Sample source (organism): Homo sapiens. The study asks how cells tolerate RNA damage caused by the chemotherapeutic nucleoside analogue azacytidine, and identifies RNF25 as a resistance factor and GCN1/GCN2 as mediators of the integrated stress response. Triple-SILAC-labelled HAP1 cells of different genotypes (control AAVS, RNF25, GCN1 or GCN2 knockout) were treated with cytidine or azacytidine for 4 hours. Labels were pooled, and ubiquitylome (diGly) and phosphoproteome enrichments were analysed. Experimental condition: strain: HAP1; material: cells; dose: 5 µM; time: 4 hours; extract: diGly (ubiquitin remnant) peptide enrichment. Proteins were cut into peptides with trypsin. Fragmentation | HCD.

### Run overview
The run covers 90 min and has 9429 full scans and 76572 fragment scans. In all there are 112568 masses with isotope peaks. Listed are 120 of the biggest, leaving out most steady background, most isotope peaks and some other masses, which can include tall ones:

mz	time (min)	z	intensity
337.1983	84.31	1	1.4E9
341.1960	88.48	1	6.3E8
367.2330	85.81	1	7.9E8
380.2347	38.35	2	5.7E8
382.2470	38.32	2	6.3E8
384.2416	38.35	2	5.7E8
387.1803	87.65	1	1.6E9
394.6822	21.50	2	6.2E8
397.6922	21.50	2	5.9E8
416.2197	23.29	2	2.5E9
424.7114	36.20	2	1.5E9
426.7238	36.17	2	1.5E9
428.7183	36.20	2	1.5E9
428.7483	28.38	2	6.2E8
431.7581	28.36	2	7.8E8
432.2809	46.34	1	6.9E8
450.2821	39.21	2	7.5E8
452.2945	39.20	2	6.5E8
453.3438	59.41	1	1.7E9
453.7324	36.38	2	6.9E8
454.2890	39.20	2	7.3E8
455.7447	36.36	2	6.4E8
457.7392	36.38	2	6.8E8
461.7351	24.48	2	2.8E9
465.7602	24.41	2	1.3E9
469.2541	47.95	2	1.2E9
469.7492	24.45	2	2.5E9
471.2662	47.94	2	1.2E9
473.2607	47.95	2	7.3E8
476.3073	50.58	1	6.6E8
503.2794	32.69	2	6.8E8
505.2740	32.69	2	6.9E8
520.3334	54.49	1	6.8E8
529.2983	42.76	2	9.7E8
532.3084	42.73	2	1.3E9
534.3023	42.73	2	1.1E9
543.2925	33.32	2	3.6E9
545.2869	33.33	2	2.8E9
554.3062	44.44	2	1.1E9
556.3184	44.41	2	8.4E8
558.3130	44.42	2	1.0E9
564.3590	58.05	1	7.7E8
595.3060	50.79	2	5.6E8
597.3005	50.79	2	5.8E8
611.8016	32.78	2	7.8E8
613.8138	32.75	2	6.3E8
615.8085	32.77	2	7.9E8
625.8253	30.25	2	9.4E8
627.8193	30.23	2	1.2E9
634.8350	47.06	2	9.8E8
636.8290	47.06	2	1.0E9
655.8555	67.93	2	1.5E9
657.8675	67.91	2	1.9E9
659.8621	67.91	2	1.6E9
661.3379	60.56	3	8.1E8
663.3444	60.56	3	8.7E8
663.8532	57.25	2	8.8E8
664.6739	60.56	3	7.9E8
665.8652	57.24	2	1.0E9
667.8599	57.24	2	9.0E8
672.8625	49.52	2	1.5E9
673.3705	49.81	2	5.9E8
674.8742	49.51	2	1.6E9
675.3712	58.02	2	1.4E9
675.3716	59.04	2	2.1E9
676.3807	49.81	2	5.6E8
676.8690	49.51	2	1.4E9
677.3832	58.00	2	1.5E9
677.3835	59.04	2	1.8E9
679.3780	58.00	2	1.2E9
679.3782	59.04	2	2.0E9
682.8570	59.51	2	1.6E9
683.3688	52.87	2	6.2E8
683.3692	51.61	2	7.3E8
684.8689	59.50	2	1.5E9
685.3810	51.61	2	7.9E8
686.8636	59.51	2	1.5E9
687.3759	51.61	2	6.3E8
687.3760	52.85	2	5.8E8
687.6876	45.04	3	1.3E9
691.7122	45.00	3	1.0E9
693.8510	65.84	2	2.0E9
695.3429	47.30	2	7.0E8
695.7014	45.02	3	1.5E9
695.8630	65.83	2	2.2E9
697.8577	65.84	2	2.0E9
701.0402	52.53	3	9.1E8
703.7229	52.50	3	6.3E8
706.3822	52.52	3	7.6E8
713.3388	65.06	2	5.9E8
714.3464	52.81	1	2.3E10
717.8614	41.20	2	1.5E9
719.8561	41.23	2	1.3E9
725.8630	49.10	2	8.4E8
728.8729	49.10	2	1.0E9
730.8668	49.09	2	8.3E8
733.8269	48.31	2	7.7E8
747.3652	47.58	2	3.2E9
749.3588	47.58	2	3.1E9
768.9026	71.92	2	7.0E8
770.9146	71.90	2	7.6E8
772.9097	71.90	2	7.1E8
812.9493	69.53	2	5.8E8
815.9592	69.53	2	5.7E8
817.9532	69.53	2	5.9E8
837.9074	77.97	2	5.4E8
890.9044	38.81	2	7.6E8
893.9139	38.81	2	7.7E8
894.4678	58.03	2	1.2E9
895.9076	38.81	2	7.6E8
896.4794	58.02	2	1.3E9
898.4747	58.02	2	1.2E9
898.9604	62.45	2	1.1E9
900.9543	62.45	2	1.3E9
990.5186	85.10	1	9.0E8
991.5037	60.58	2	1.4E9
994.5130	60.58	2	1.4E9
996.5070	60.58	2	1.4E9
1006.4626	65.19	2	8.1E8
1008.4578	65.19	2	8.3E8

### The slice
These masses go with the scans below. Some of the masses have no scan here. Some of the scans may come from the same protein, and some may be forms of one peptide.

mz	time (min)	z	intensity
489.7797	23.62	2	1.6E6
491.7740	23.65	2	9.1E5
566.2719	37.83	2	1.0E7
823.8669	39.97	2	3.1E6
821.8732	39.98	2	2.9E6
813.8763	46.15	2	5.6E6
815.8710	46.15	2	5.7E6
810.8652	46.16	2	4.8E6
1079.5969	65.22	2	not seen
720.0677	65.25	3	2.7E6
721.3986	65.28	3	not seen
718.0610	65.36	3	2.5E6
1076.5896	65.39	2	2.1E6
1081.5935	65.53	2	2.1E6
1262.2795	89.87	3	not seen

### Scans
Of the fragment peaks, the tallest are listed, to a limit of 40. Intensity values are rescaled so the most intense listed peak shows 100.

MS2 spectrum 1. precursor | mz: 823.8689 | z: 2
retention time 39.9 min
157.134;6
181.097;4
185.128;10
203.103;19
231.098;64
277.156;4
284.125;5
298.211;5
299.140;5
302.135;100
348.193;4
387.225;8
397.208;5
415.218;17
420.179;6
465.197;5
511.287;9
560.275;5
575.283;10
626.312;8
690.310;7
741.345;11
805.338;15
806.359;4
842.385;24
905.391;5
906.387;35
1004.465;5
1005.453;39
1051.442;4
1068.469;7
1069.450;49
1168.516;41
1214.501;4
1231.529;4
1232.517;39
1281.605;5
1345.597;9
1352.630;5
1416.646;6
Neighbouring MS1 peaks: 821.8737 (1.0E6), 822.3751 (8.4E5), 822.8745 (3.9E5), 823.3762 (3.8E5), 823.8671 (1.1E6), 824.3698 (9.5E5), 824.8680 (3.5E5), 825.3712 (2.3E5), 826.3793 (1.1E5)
Rank 1: TEALYYTDDTAM(ox)AR(+10), confident, 99%
From: ADP-ribosylhydrolase ARH3 (ADPRS, Q9NX46)
Identified fragments:
| m/z | ion |
|---|---|
| 185.128 | y1 |
| 203.103 | a2 |
| 231.098 | b2 |
| 277.156 | int. LY |
| 284.125 | b3-H2O |
| 302.135 | b3 |
| 348.193 | int. ALY |
| 387.225 | a4 |
| 397.208 | b4-H2O |
| 415.218 | b4 |
| 511.287 | y5-CH4SO |
| 560.275 | b5-H2O |
| 575.283 | y5 |
| 626.312 | y6-CH4SO |
| 690.310 | y6 |
| 741.345 | b6 |
| 805.338 | y7 |
| 842.385 | y8-CH4SO |
| 906.387 | y8 |
| 1005.453 | y9-CH4SO |
| 1051.442 | y9-H2O |
| 1069.450 | y9 |
| 1168.516 | y10-CH4SO |
| 1214.501 | y10-H2O |
| 1232.517 | y10 |
| 1281.605 | y11-CH4SO |
| 1345.597 | y11 |
| 1352.630 | y12-CH4SO |
| 1416.646 | y12 |

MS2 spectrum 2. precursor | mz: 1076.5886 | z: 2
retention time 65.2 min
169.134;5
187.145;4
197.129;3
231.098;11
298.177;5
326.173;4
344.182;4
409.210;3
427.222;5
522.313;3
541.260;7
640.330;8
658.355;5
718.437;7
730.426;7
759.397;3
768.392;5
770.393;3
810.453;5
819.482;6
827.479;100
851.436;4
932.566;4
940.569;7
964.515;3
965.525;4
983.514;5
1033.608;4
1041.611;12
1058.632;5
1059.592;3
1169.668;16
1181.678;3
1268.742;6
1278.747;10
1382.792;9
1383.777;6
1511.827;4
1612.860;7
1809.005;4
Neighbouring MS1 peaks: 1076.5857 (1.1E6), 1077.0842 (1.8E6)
Rank 1: TELPVTENVQTIPPPYVVR, confident, 99%
From: BRISC and BRCA1-A complex member 1 (BABAM1, Q9NWV8)
Identified fragments:
| m/z | ion |
|---|---|
| 169.134 | int. PV-CO |
| 197.129 | int. PV |
| 231.098 | b2 |
| 298.177 | int. PVT |
| 326.173 | b3-H2O |
| 344.182 | b3 |
| 427.222 | int. PVTE |
| 541.260 | int. PVTEN |
| 640.330 | int. PVTENV |
| 730.426 | y6 |
| 770.393 | b7 |
| 810.453 | y7-NH3 |
| 827.479 | y7 |
| 940.569 | y8 |
| 983.514 | b9 |
| 1041.611 | y9 |
| 1169.668 | y10 |
| 1268.742 | y11 |
| 1382.792 | y12 |
| 1511.827 | y13 |
| 1612.860 | y14 |
| 1809.005 | y16 |

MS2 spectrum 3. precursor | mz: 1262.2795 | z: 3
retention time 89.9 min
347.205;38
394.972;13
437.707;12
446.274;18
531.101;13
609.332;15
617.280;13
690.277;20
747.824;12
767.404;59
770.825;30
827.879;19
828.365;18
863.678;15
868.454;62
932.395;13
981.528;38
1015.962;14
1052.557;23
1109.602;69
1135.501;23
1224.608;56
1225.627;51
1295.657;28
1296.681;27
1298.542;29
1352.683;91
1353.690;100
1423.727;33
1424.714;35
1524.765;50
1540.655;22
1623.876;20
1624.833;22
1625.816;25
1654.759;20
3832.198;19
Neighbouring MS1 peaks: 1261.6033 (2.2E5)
Rank 1: none found

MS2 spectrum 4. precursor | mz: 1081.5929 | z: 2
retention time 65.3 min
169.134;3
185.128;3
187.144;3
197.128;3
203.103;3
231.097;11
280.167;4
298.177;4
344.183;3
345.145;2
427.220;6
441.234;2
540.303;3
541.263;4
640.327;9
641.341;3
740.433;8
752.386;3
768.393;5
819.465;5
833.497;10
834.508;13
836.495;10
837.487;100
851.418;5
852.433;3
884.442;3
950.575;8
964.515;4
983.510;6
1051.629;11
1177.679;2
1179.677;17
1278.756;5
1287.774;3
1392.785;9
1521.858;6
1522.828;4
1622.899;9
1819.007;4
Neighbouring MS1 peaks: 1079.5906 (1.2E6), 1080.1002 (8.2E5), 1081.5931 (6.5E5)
Compared with scan 2, this peptide measures about 10.01 Da heavier. Recurring here: that scan's b2, b3 and b9. Moved by the same mass: that scan's y6 to 740.433, y7 to 837.487, y8 to 950.575, y9 to 1051.629, y10 to 1179.677.
Rank 1: TELPVTENVQTIPPPYVVR(+10), confident, 99%
From: BRISC and BRCA1-A complex member 1 (BABAM1, Q9NWV8)
Identified fragments:
| m/z | ion |
|---|---|
| 169.134 | int. PV-CO |
| 185.128 | y1 |
| 197.128 | int. PV |
| 203.103 | a2 |
| 231.097 | b2 |
| 280.167 | int. PVT-H2O |
| 298.177 | int. PVT |
| 344.183 | b3 |
| 427.220 | int. PVTE |
| 441.234 | b4 |
| 540.303 | b5 |
| 541.263 | int. PVTEN |
| 641.341 | b6 |
| 740.433 | y6 |
| 752.386 | b7-H2O |
| 837.487 | y7 |
| 884.442 | b8 |
| 950.575 | y8 |
| 983.510 | b9 |
| 1051.629 | y9 |
| 1179.677 | y10 |
| 1278.756 | y11 |
| 1392.785 | y12 |
| 1521.858 | y13 |
| 1622.899 | y14 |
| 1819.007 | y16 |

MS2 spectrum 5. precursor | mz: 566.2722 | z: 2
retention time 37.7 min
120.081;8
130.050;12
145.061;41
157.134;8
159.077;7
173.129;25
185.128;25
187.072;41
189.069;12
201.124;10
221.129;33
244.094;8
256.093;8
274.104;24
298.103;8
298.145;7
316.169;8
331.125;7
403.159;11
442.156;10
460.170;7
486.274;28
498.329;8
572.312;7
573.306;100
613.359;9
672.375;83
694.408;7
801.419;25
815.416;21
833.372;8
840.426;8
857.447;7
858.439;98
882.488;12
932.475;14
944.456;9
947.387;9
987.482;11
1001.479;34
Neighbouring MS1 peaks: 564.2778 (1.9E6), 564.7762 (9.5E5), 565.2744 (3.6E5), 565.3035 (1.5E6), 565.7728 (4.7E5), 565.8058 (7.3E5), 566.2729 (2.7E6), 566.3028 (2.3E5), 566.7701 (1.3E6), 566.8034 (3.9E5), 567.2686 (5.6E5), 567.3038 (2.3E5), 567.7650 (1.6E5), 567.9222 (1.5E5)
Rank 1: no confident match

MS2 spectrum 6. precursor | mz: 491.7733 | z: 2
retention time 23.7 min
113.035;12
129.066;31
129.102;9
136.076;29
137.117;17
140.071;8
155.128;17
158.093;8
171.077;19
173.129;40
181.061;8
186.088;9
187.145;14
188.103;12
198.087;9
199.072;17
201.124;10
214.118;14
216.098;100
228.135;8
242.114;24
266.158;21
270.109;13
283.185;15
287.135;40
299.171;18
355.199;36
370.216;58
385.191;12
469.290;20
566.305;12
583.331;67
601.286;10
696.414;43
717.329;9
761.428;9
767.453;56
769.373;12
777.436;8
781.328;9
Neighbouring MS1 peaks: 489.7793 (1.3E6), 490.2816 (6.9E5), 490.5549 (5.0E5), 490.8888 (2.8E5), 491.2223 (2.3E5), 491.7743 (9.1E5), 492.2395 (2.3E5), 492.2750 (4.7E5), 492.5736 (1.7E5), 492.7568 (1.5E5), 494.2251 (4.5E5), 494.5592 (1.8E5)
Rank 1: TNALNVSQK(+8), confident, 99%
From: BRISC and BRCA1-A complex member 1 (BABAM1, Q9NWV8)
Identified fragments:
| m/z | ion |
|---|---|
| 137.117 | y1-H2O |
| 155.128 | y1 |
| 158.093 | int. NA-CO |
| 186.088 | int. NA |
| 188.103 | a2 |
| 198.087 | b2-H2O |
| 199.072 | b2-NH3 |
| 214.118 | int. NV |
| 216.098 | b2 |
| 228.135 | int. LN |
| 266.158 | y2-NH3 |
| 270.109 | b3-NH3 |
| 283.185 | y2 |
| 287.135 | b3 |
| 299.171 | int. NAL |
| 370.216 | y3 |
| 469.290 | y4 |
| 566.305 | y5-NH3 |
| 583.331 | y5 |
| 696.414 | y6 |
| 767.453 | y7 |

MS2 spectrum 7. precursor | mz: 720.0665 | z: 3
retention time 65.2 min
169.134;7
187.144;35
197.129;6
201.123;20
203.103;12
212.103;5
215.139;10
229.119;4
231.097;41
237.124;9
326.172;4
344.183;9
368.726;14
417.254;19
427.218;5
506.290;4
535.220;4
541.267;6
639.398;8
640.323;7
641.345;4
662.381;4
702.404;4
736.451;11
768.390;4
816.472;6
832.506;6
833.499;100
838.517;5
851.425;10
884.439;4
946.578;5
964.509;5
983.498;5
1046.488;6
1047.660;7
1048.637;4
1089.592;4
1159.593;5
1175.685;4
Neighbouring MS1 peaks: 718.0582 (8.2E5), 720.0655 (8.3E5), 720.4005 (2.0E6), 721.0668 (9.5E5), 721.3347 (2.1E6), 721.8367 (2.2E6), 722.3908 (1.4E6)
Against scan 2, this peptide measures about 6.02 Da heavier. The peaks in common include scan 2's b2, b3 and b9. Shifted by that mass: scan 2's y6 to 736.451, y7 to 833.499, y8 to 946.578, y10 to 1175.685.
Rank 1: TELPVTENVQTIPPPYVVR(+6), confident, 99%
From: BRISC and BRCA1-A complex member 1 (BABAM1, Q9NWV8)
Identified fragments:
| m/z | ion |
|---|---|
| 169.134 | int. PV-CO |
| 187.144 | int. TI-CO |
| 197.129 | int. PV |
| 201.123 | int. VT |
| 203.103 | a2 |
| 215.139 | int. TI |
| 231.097 | b2 |
| 326.172 | b3-H2O |
| 344.183 | b3 |
| 368.726 | y6²⁺ |
| 417.254 | y7²⁺ |
| 427.218 | int. PVTE |
| 639.398 | y5 |
| 641.345 | b6 |
| 736.451 | y6 |
| 816.472 | y7-NH3 |
| 833.499 | y7 |
| 884.439 | b8 |
| 946.578 | y8 |
| 983.498 | b9 |
| 1175.685 | y10 |

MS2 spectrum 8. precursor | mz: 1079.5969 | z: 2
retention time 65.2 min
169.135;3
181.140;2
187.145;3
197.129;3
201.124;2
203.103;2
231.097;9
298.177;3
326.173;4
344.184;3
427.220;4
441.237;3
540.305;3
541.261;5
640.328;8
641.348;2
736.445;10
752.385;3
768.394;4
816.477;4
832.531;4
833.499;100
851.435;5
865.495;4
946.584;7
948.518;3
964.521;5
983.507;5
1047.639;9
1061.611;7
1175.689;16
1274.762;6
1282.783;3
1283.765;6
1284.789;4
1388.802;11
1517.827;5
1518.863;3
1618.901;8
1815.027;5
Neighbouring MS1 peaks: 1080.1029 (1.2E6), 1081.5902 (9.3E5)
The same neutral mass as scan 7, at another charge and at about the same time. Recurring here: that scan's b2, b3, b6, b9, y6, y7, y8 and y10.
Rank 1: TELPVTENVQTIPPPYVVR(+6), confident, 99%
From: BRISC and BRCA1-A complex member 1 (BABAM1, Q9NWV8)
Identified fragments:
| m/z | ion |
|---|---|
| 169.135 | int. PV-CO |
| 181.140 | y1 |
| 197.129 | int. PV |
| 201.124 | int. VT |
| 203.103 | a2 |
| 231.097 | b2 |
| 298.177 | int. PVT |
| 326.173 | b3-H2O |
| 344.184 | b3 |
| 427.220 | int. PVTE |
| 441.237 | b4 |
| 540.305 | b5 |
| 541.261 | int. PVTEN |
| 640.328 | int. PVTENV |
| 641.348 | b6 |
| 736.445 | y6 |
| 752.385 | b7-H2O |
| 816.477 | y7-NH3 |
| 833.499 | y7 |
| 946.584 | y8 |
| 983.507 | b9 |
| 1047.639 | y9 |
| 1175.689 | y10 |
| 1274.762 | y11 |
| 1388.802 | y12 |
| 1517.827 | y13 |
| 1618.901 | y14 |
| 1815.027 | y16 |

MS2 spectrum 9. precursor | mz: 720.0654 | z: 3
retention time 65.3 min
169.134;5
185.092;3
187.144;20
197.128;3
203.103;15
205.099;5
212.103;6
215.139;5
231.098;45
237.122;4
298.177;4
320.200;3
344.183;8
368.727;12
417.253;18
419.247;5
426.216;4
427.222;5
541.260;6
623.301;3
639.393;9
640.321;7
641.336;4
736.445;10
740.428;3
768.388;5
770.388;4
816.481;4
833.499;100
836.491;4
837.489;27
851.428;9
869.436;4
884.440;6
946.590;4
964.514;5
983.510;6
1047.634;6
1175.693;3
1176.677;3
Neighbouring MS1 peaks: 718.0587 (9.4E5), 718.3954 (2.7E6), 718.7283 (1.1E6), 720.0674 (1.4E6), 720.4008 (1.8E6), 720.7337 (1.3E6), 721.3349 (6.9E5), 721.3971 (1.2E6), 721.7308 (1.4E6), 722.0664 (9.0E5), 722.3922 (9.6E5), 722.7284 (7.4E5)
The same precursor as scan 7 and at about the same time. Recurring here: that scan's b9, y5, y6, y6²⁺, y7, y7²⁺, y8 and y10.
Rank 1: TELPVTENVQTIPPPYVVR(+6), confident, 99%
From: BRISC and BRCA1-A complex member 1 (BABAM1, Q9NWV8)
Identified fragments:
| m/z | ion |
|---|---|
| 169.134 | int. PV-CO |
| 187.144 | int. TI-CO |
| 197.128 | int. PV |
| 203.103 | a2 |
| 215.139 | int. TI |
| 231.098 | b2 |
| 298.177 | int. PVT |
| 320.200 | y5²⁺ |
| 344.183 | b3 |
| 368.727 | y6²⁺ |
| 417.253 | y7²⁺ |
| 427.222 | int. PVTE |
| 541.260 | int. PVTEN |
| 639.393 | y5 |
| 736.445 | y6 |
| 770.388 | b7 |
| 816.481 | y7-NH3 |
| 833.499 | y7 |
| 884.440 | b8 |
| 946.590 | y8 |
| 983.510 | b9 |
| 1047.634 | y9 |
| 1175.693 | y10 |

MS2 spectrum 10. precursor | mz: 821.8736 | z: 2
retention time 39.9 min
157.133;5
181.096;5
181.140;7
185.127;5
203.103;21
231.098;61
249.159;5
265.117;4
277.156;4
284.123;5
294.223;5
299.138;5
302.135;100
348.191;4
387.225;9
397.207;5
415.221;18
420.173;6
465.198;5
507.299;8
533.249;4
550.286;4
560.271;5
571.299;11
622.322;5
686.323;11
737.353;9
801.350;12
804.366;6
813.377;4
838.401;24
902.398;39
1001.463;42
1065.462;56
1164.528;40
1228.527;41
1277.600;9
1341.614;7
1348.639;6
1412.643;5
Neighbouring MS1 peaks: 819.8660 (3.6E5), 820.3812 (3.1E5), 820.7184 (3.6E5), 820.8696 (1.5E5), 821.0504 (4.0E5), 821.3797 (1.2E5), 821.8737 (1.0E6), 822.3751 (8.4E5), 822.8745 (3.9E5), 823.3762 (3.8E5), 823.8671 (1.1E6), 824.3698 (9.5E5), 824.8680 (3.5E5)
Relative to scan 1, this peptide measures about 3.99 Da lighter. Shared peaks include that scan's b2, b3 and b4. Moved by the same mass: that scan's y1 to 181.140, y5 to 571.299, y6 to 686.323, y7 to 801.350, y8 to 902.398.
Rank 1: TEALYYTDDTAM(ox)AR(+6), confident, 99%
From: ADP-ribosylhydrolase ARH3 (ADPRS, Q9NX46)
Identified fragments:
| m/z | ion |
|---|---|
| 157.133 | int. AL-CO |
| 181.140 | y1 |
| 185.127 | int. AL |
| 203.103 | a2 |
| 231.098 | b2 |
| 249.159 | int. LY-CO |
| 265.117 | int. YT |
| 277.156 | int. LY |
| 284.123 | b3-H2O |
| 302.135 | b3 |
| 348.191 | int. ALY |
| 387.225 | a4 |
| 397.207 | b4-H2O |
| 415.221 | b4 |
| 507.299 | y5-CH4SO |
| 560.271 | b5-H2O |
| 571.299 | y5 |
| 622.322 | y6-CH4SO |
| 686.323 | y6 |
| 737.353 | y7-CH4SO |
| 801.350 | y7 |
| 838.401 | y8-CH4SO |
| 902.398 | y8 |
| 1001.463 | y9-CH4SO |
| 1065.462 | y9 |
| 1164.528 | y10-CH4SO |
| 1228.527 | y10 |
| 1341.614 | y11 |
| 1412.643 | y12 |

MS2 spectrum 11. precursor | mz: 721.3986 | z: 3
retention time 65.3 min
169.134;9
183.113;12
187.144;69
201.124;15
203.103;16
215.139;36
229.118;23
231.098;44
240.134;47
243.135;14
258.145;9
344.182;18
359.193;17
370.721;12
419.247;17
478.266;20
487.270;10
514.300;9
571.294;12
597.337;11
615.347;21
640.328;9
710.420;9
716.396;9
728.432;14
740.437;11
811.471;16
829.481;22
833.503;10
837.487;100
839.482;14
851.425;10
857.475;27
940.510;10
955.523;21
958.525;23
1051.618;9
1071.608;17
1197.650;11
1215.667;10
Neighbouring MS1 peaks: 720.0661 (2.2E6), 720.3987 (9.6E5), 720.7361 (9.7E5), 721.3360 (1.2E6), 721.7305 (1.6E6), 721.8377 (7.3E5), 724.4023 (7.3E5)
Same neutral mass as scan 4, at another charge and at about the same time. Shared peaks include that scan's b2, b3, y6, y7 and y9.
Rank 1: TELPVTENVQTIPPPYVVR(+10), probable, 90%
From: BRISC and BRCA1-A complex member 1 (BABAM1, Q9NWV8)
Identified fragments:
| m/z | ion |
|---|---|
| 203.103 | a2 |
| 231.098 | b2 |
| 344.182 | b3 |
| 370.721 | y6²⁺ |
| 419.247 | y7²⁺ |
| 640.328 | int. PVTENV |
| 740.437 | y6 |
| 837.487 | y7 |
| 1051.618 | y9 |

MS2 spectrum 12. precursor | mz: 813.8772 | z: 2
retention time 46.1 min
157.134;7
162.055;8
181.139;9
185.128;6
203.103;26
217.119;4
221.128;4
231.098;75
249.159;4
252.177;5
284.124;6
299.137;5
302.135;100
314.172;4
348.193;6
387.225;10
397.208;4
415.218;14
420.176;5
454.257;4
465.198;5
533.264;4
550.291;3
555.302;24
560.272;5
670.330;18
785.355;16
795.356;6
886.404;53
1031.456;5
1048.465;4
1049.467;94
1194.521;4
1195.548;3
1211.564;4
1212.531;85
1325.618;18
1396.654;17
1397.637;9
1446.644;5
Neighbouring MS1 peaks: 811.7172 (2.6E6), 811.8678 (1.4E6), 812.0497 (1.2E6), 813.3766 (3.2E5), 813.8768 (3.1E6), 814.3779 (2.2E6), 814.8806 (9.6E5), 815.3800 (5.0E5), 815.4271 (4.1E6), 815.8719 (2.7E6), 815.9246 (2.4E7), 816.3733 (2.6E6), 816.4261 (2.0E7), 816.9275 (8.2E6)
Against scan 10, this peptide measures about 15.99 Da lighter. Recurring here: scan 10's b2, b3, b4 and y1. Shifted by that mass: that scan's y5 to 555.302, y6 to 670.330, y7 to 785.355, y8 to 886.404, y9 to 1049.467.
Rank 1: TEALYYTDDTAMAR(+6), confident, 99%
From: ADP-ribosylhydrolase ARH3 (ADPRS, Q9NX46)
Identified fragments:
| m/z | ion |
|---|---|
| 157.134 | int. AL-CO |
| 181.139 | y1 |
| 185.128 | int. AL |
| 203.103 | a2 |
| 231.098 | b2 |
| 252.177 | y2 |
| 284.124 | b3-H2O |
| 302.135 | b3 |
| 314.172 | int. EAL |
| 348.193 | int. ALY |
| 387.225 | a4 |
| 397.208 | b4-H2O |
| 415.218 | b4 |
| 454.257 | y4 |
| 555.302 | y5 |
| 560.272 | b5-H2O |
| 670.330 | y6 |
| 785.355 | y7 |
| 886.404 | y8 |
| 1031.456 | y9-H2O |
| 1049.467 | y9 |
| 1194.521 | y10-H2O |
| 1212.531 | y10 |
| 1325.618 | y11 |
| 1396.654 | y12 |

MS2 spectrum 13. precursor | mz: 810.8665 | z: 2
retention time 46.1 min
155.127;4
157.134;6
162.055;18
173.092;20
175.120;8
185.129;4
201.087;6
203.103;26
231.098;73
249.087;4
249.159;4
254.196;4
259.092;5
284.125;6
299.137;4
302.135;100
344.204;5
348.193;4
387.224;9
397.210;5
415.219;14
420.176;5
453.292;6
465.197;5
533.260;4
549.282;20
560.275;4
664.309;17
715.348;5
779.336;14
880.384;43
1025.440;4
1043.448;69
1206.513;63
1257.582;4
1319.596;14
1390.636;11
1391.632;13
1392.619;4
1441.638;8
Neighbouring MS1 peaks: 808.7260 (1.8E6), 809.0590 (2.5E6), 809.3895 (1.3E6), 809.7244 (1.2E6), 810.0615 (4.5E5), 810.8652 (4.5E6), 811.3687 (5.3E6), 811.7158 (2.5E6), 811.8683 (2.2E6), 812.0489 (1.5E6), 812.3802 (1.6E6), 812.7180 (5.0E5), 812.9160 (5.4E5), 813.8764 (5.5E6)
Relative to scan 12, this peptide measures about 6.02 Da lighter. Recurring here: scan 12's b2, b3 and b4. Moved by the same mass: scan 12's y1 to 175.120, y5 to 549.282, y6 to 664.309, y7 to 779.336, y8 to 880.384.
Rank 1: TEALYYTDDTAMAR, confident, 99%
From: ADP-ribosylhydrolase ARH3 (ADPRS, Q9NX46)
Identified fragments:
| m/z | ion |
|---|---|
| 157.134 | int. AL-CO |
| 173.092 | int. TA |
| 175.120 | y1 |
| 185.129 | int. AL |
| 201.087 | int. EA |
| 203.103 | a2 |
| 231.098 | b2 |
| 284.125 | b3-H2O |
| 302.135 | b3 |
| 348.193 | int. ALY |
| 387.224 | a4 |
| 397.210 | b4-H2O |
| 415.219 | b4 |
| 549.282 | y5 |
| 560.275 | b5-H2O |
| 664.309 | y6 |
| 779.336 | y7 |
| 880.384 | y8 |
| 1025.440 | y9-H2O |
| 1043.448 | y9 |
| 1206.513 | y10 |
| 1319.596 | y11 |
| 1390.636 | y12 |
| 1391.632 | y12 M+1 |

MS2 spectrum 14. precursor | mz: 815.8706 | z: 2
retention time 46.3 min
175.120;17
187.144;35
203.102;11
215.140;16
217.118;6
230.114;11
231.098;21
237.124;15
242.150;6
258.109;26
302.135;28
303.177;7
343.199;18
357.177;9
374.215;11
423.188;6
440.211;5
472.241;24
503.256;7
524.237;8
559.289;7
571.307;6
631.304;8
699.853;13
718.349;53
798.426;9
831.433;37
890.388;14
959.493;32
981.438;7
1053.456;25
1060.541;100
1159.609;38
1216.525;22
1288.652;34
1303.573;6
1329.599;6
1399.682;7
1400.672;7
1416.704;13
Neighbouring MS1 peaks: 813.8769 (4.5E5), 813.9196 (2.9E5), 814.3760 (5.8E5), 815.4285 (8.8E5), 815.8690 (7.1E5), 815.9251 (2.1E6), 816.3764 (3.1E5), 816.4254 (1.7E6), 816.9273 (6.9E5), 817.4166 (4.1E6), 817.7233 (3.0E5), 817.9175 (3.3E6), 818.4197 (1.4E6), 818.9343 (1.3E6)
Against scan 13, the neutral mass is about 10.01 Da heavier. The peaks in common include that scan's b2 and b3. Moved by the same mass: that scan's y5 to 559.289, y8 to 890.388, y9 to 1053.456, y10 to 1216.525, y11 to 1329.599.
Rank 1: TEALYYTDDTAMAR(+10), probable, 90%
From: ADP-ribosylhydrolase ARH3 (ADPRS, Q9NX46)
Identified fragments:
| m/z | ion |
|---|---|
| 203.102 | a2 |
| 231.098 | b2 |
| 302.135 | b3 |
| 559.289 | y5 |
| 890.388 | y8 |
| 1053.456 | y9 |
| 1216.525 | y10 |
| 1329.599 | y11 |

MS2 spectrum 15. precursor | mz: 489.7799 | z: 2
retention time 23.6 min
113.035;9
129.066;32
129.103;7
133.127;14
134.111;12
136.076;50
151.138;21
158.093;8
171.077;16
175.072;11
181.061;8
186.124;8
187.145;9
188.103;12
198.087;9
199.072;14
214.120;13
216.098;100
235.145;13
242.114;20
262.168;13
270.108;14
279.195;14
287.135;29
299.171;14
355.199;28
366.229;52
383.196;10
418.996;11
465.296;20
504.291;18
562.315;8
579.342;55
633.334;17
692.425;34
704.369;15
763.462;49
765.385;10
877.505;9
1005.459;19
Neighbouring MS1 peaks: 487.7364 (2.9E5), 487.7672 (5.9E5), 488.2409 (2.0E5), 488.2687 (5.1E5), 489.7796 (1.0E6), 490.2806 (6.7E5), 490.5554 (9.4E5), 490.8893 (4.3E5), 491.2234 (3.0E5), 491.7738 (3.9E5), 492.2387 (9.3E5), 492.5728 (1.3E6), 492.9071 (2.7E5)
Relative to scan 6, this peptide measures about 3.99 Da lighter. The peaks in common include scan 6's b2 and b3. Moved by the same mass: that scan's y1 to 151.138, y2 to 279.195, y3 to 366.229, y4 to 465.296, y5 to 579.342.
Rank 1: TNALNVSQK(+4), confident, 99%
From: BRISC and BRCA1-A complex member 1 (BABAM1, Q9NWV8)
Identified fragments:
| m/z | ion |
|---|---|
| 133.127 | y1-H2O |
| 134.111 | y1-NH3 |
| 151.138 | y1 |
| 186.124 | int. NV-CO |
| 188.103 | a2 |
| 198.087 | b2-H2O |
| 199.072 | b2-NH3 |
| 214.120 | int. NV |
| 216.098 | b2 |
| 262.168 | y2-NH3 |
| 270.108 | b3-NH3 |
| 279.195 | y2 |
| 287.135 | b3 |
| 299.171 | int. NAL |
| 366.229 | y3 |
| 383.196 | b4-NH3 |
| 465.296 | y4 |
| 562.315 | y5-NH3 |
| 579.342 | y5 |
| 692.425 | y6 |
| 763.462 | y7 |
| 877.505 | y8 |

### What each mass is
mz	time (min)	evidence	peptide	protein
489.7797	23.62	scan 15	TNALNVSQK(+4)	BABAM1
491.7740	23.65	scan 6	TNALNVSQK(+8)	BABAM1
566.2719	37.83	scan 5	unassigned	-
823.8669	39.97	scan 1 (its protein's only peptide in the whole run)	TEALYYTDDTAM(ox)AR(+10)	ADPRS (rests on one peptide)
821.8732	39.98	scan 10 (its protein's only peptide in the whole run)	TEALYYTDDTAM(ox)AR(+6)	ADPRS (rests on one peptide)
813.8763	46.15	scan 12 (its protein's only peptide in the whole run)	TEALYYTDDTAMAR(+6)	ADPRS (rests on one peptide)
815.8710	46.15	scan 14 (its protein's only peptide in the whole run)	TEALYYTDDTAMAR(+10)	ADPRS (rests on one peptide)
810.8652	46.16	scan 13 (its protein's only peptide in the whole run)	TEALYYTDDTAMAR	ADPRS (rests on one peptide)
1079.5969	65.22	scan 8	TELPVTENVQTIPPPYVVR(+6)	BABAM1
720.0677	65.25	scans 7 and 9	TELPVTENVQTIPPPYVVR(+6)	BABAM1
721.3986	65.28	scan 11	TELPVTENVQTIPPPYVVR(+10)	BABAM1
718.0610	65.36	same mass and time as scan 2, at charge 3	TELPVTENVQTIPPPYVVR	BABAM1
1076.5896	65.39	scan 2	TELPVTENVQTIPPPYVVR	BABAM1
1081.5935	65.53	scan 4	TELPVTENVQTIPPPYVVR(+10)	BABAM1
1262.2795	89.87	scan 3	unassigned	-

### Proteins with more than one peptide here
- Scans 2, 4, 6, 7, 8, 9, 11 and 15: 2 peptides of BRISC and BRCA1-A complex member 1 (BABAM1, Q9NWV8). These scans cover residues 118-126 and 194-212 of its 329 residues.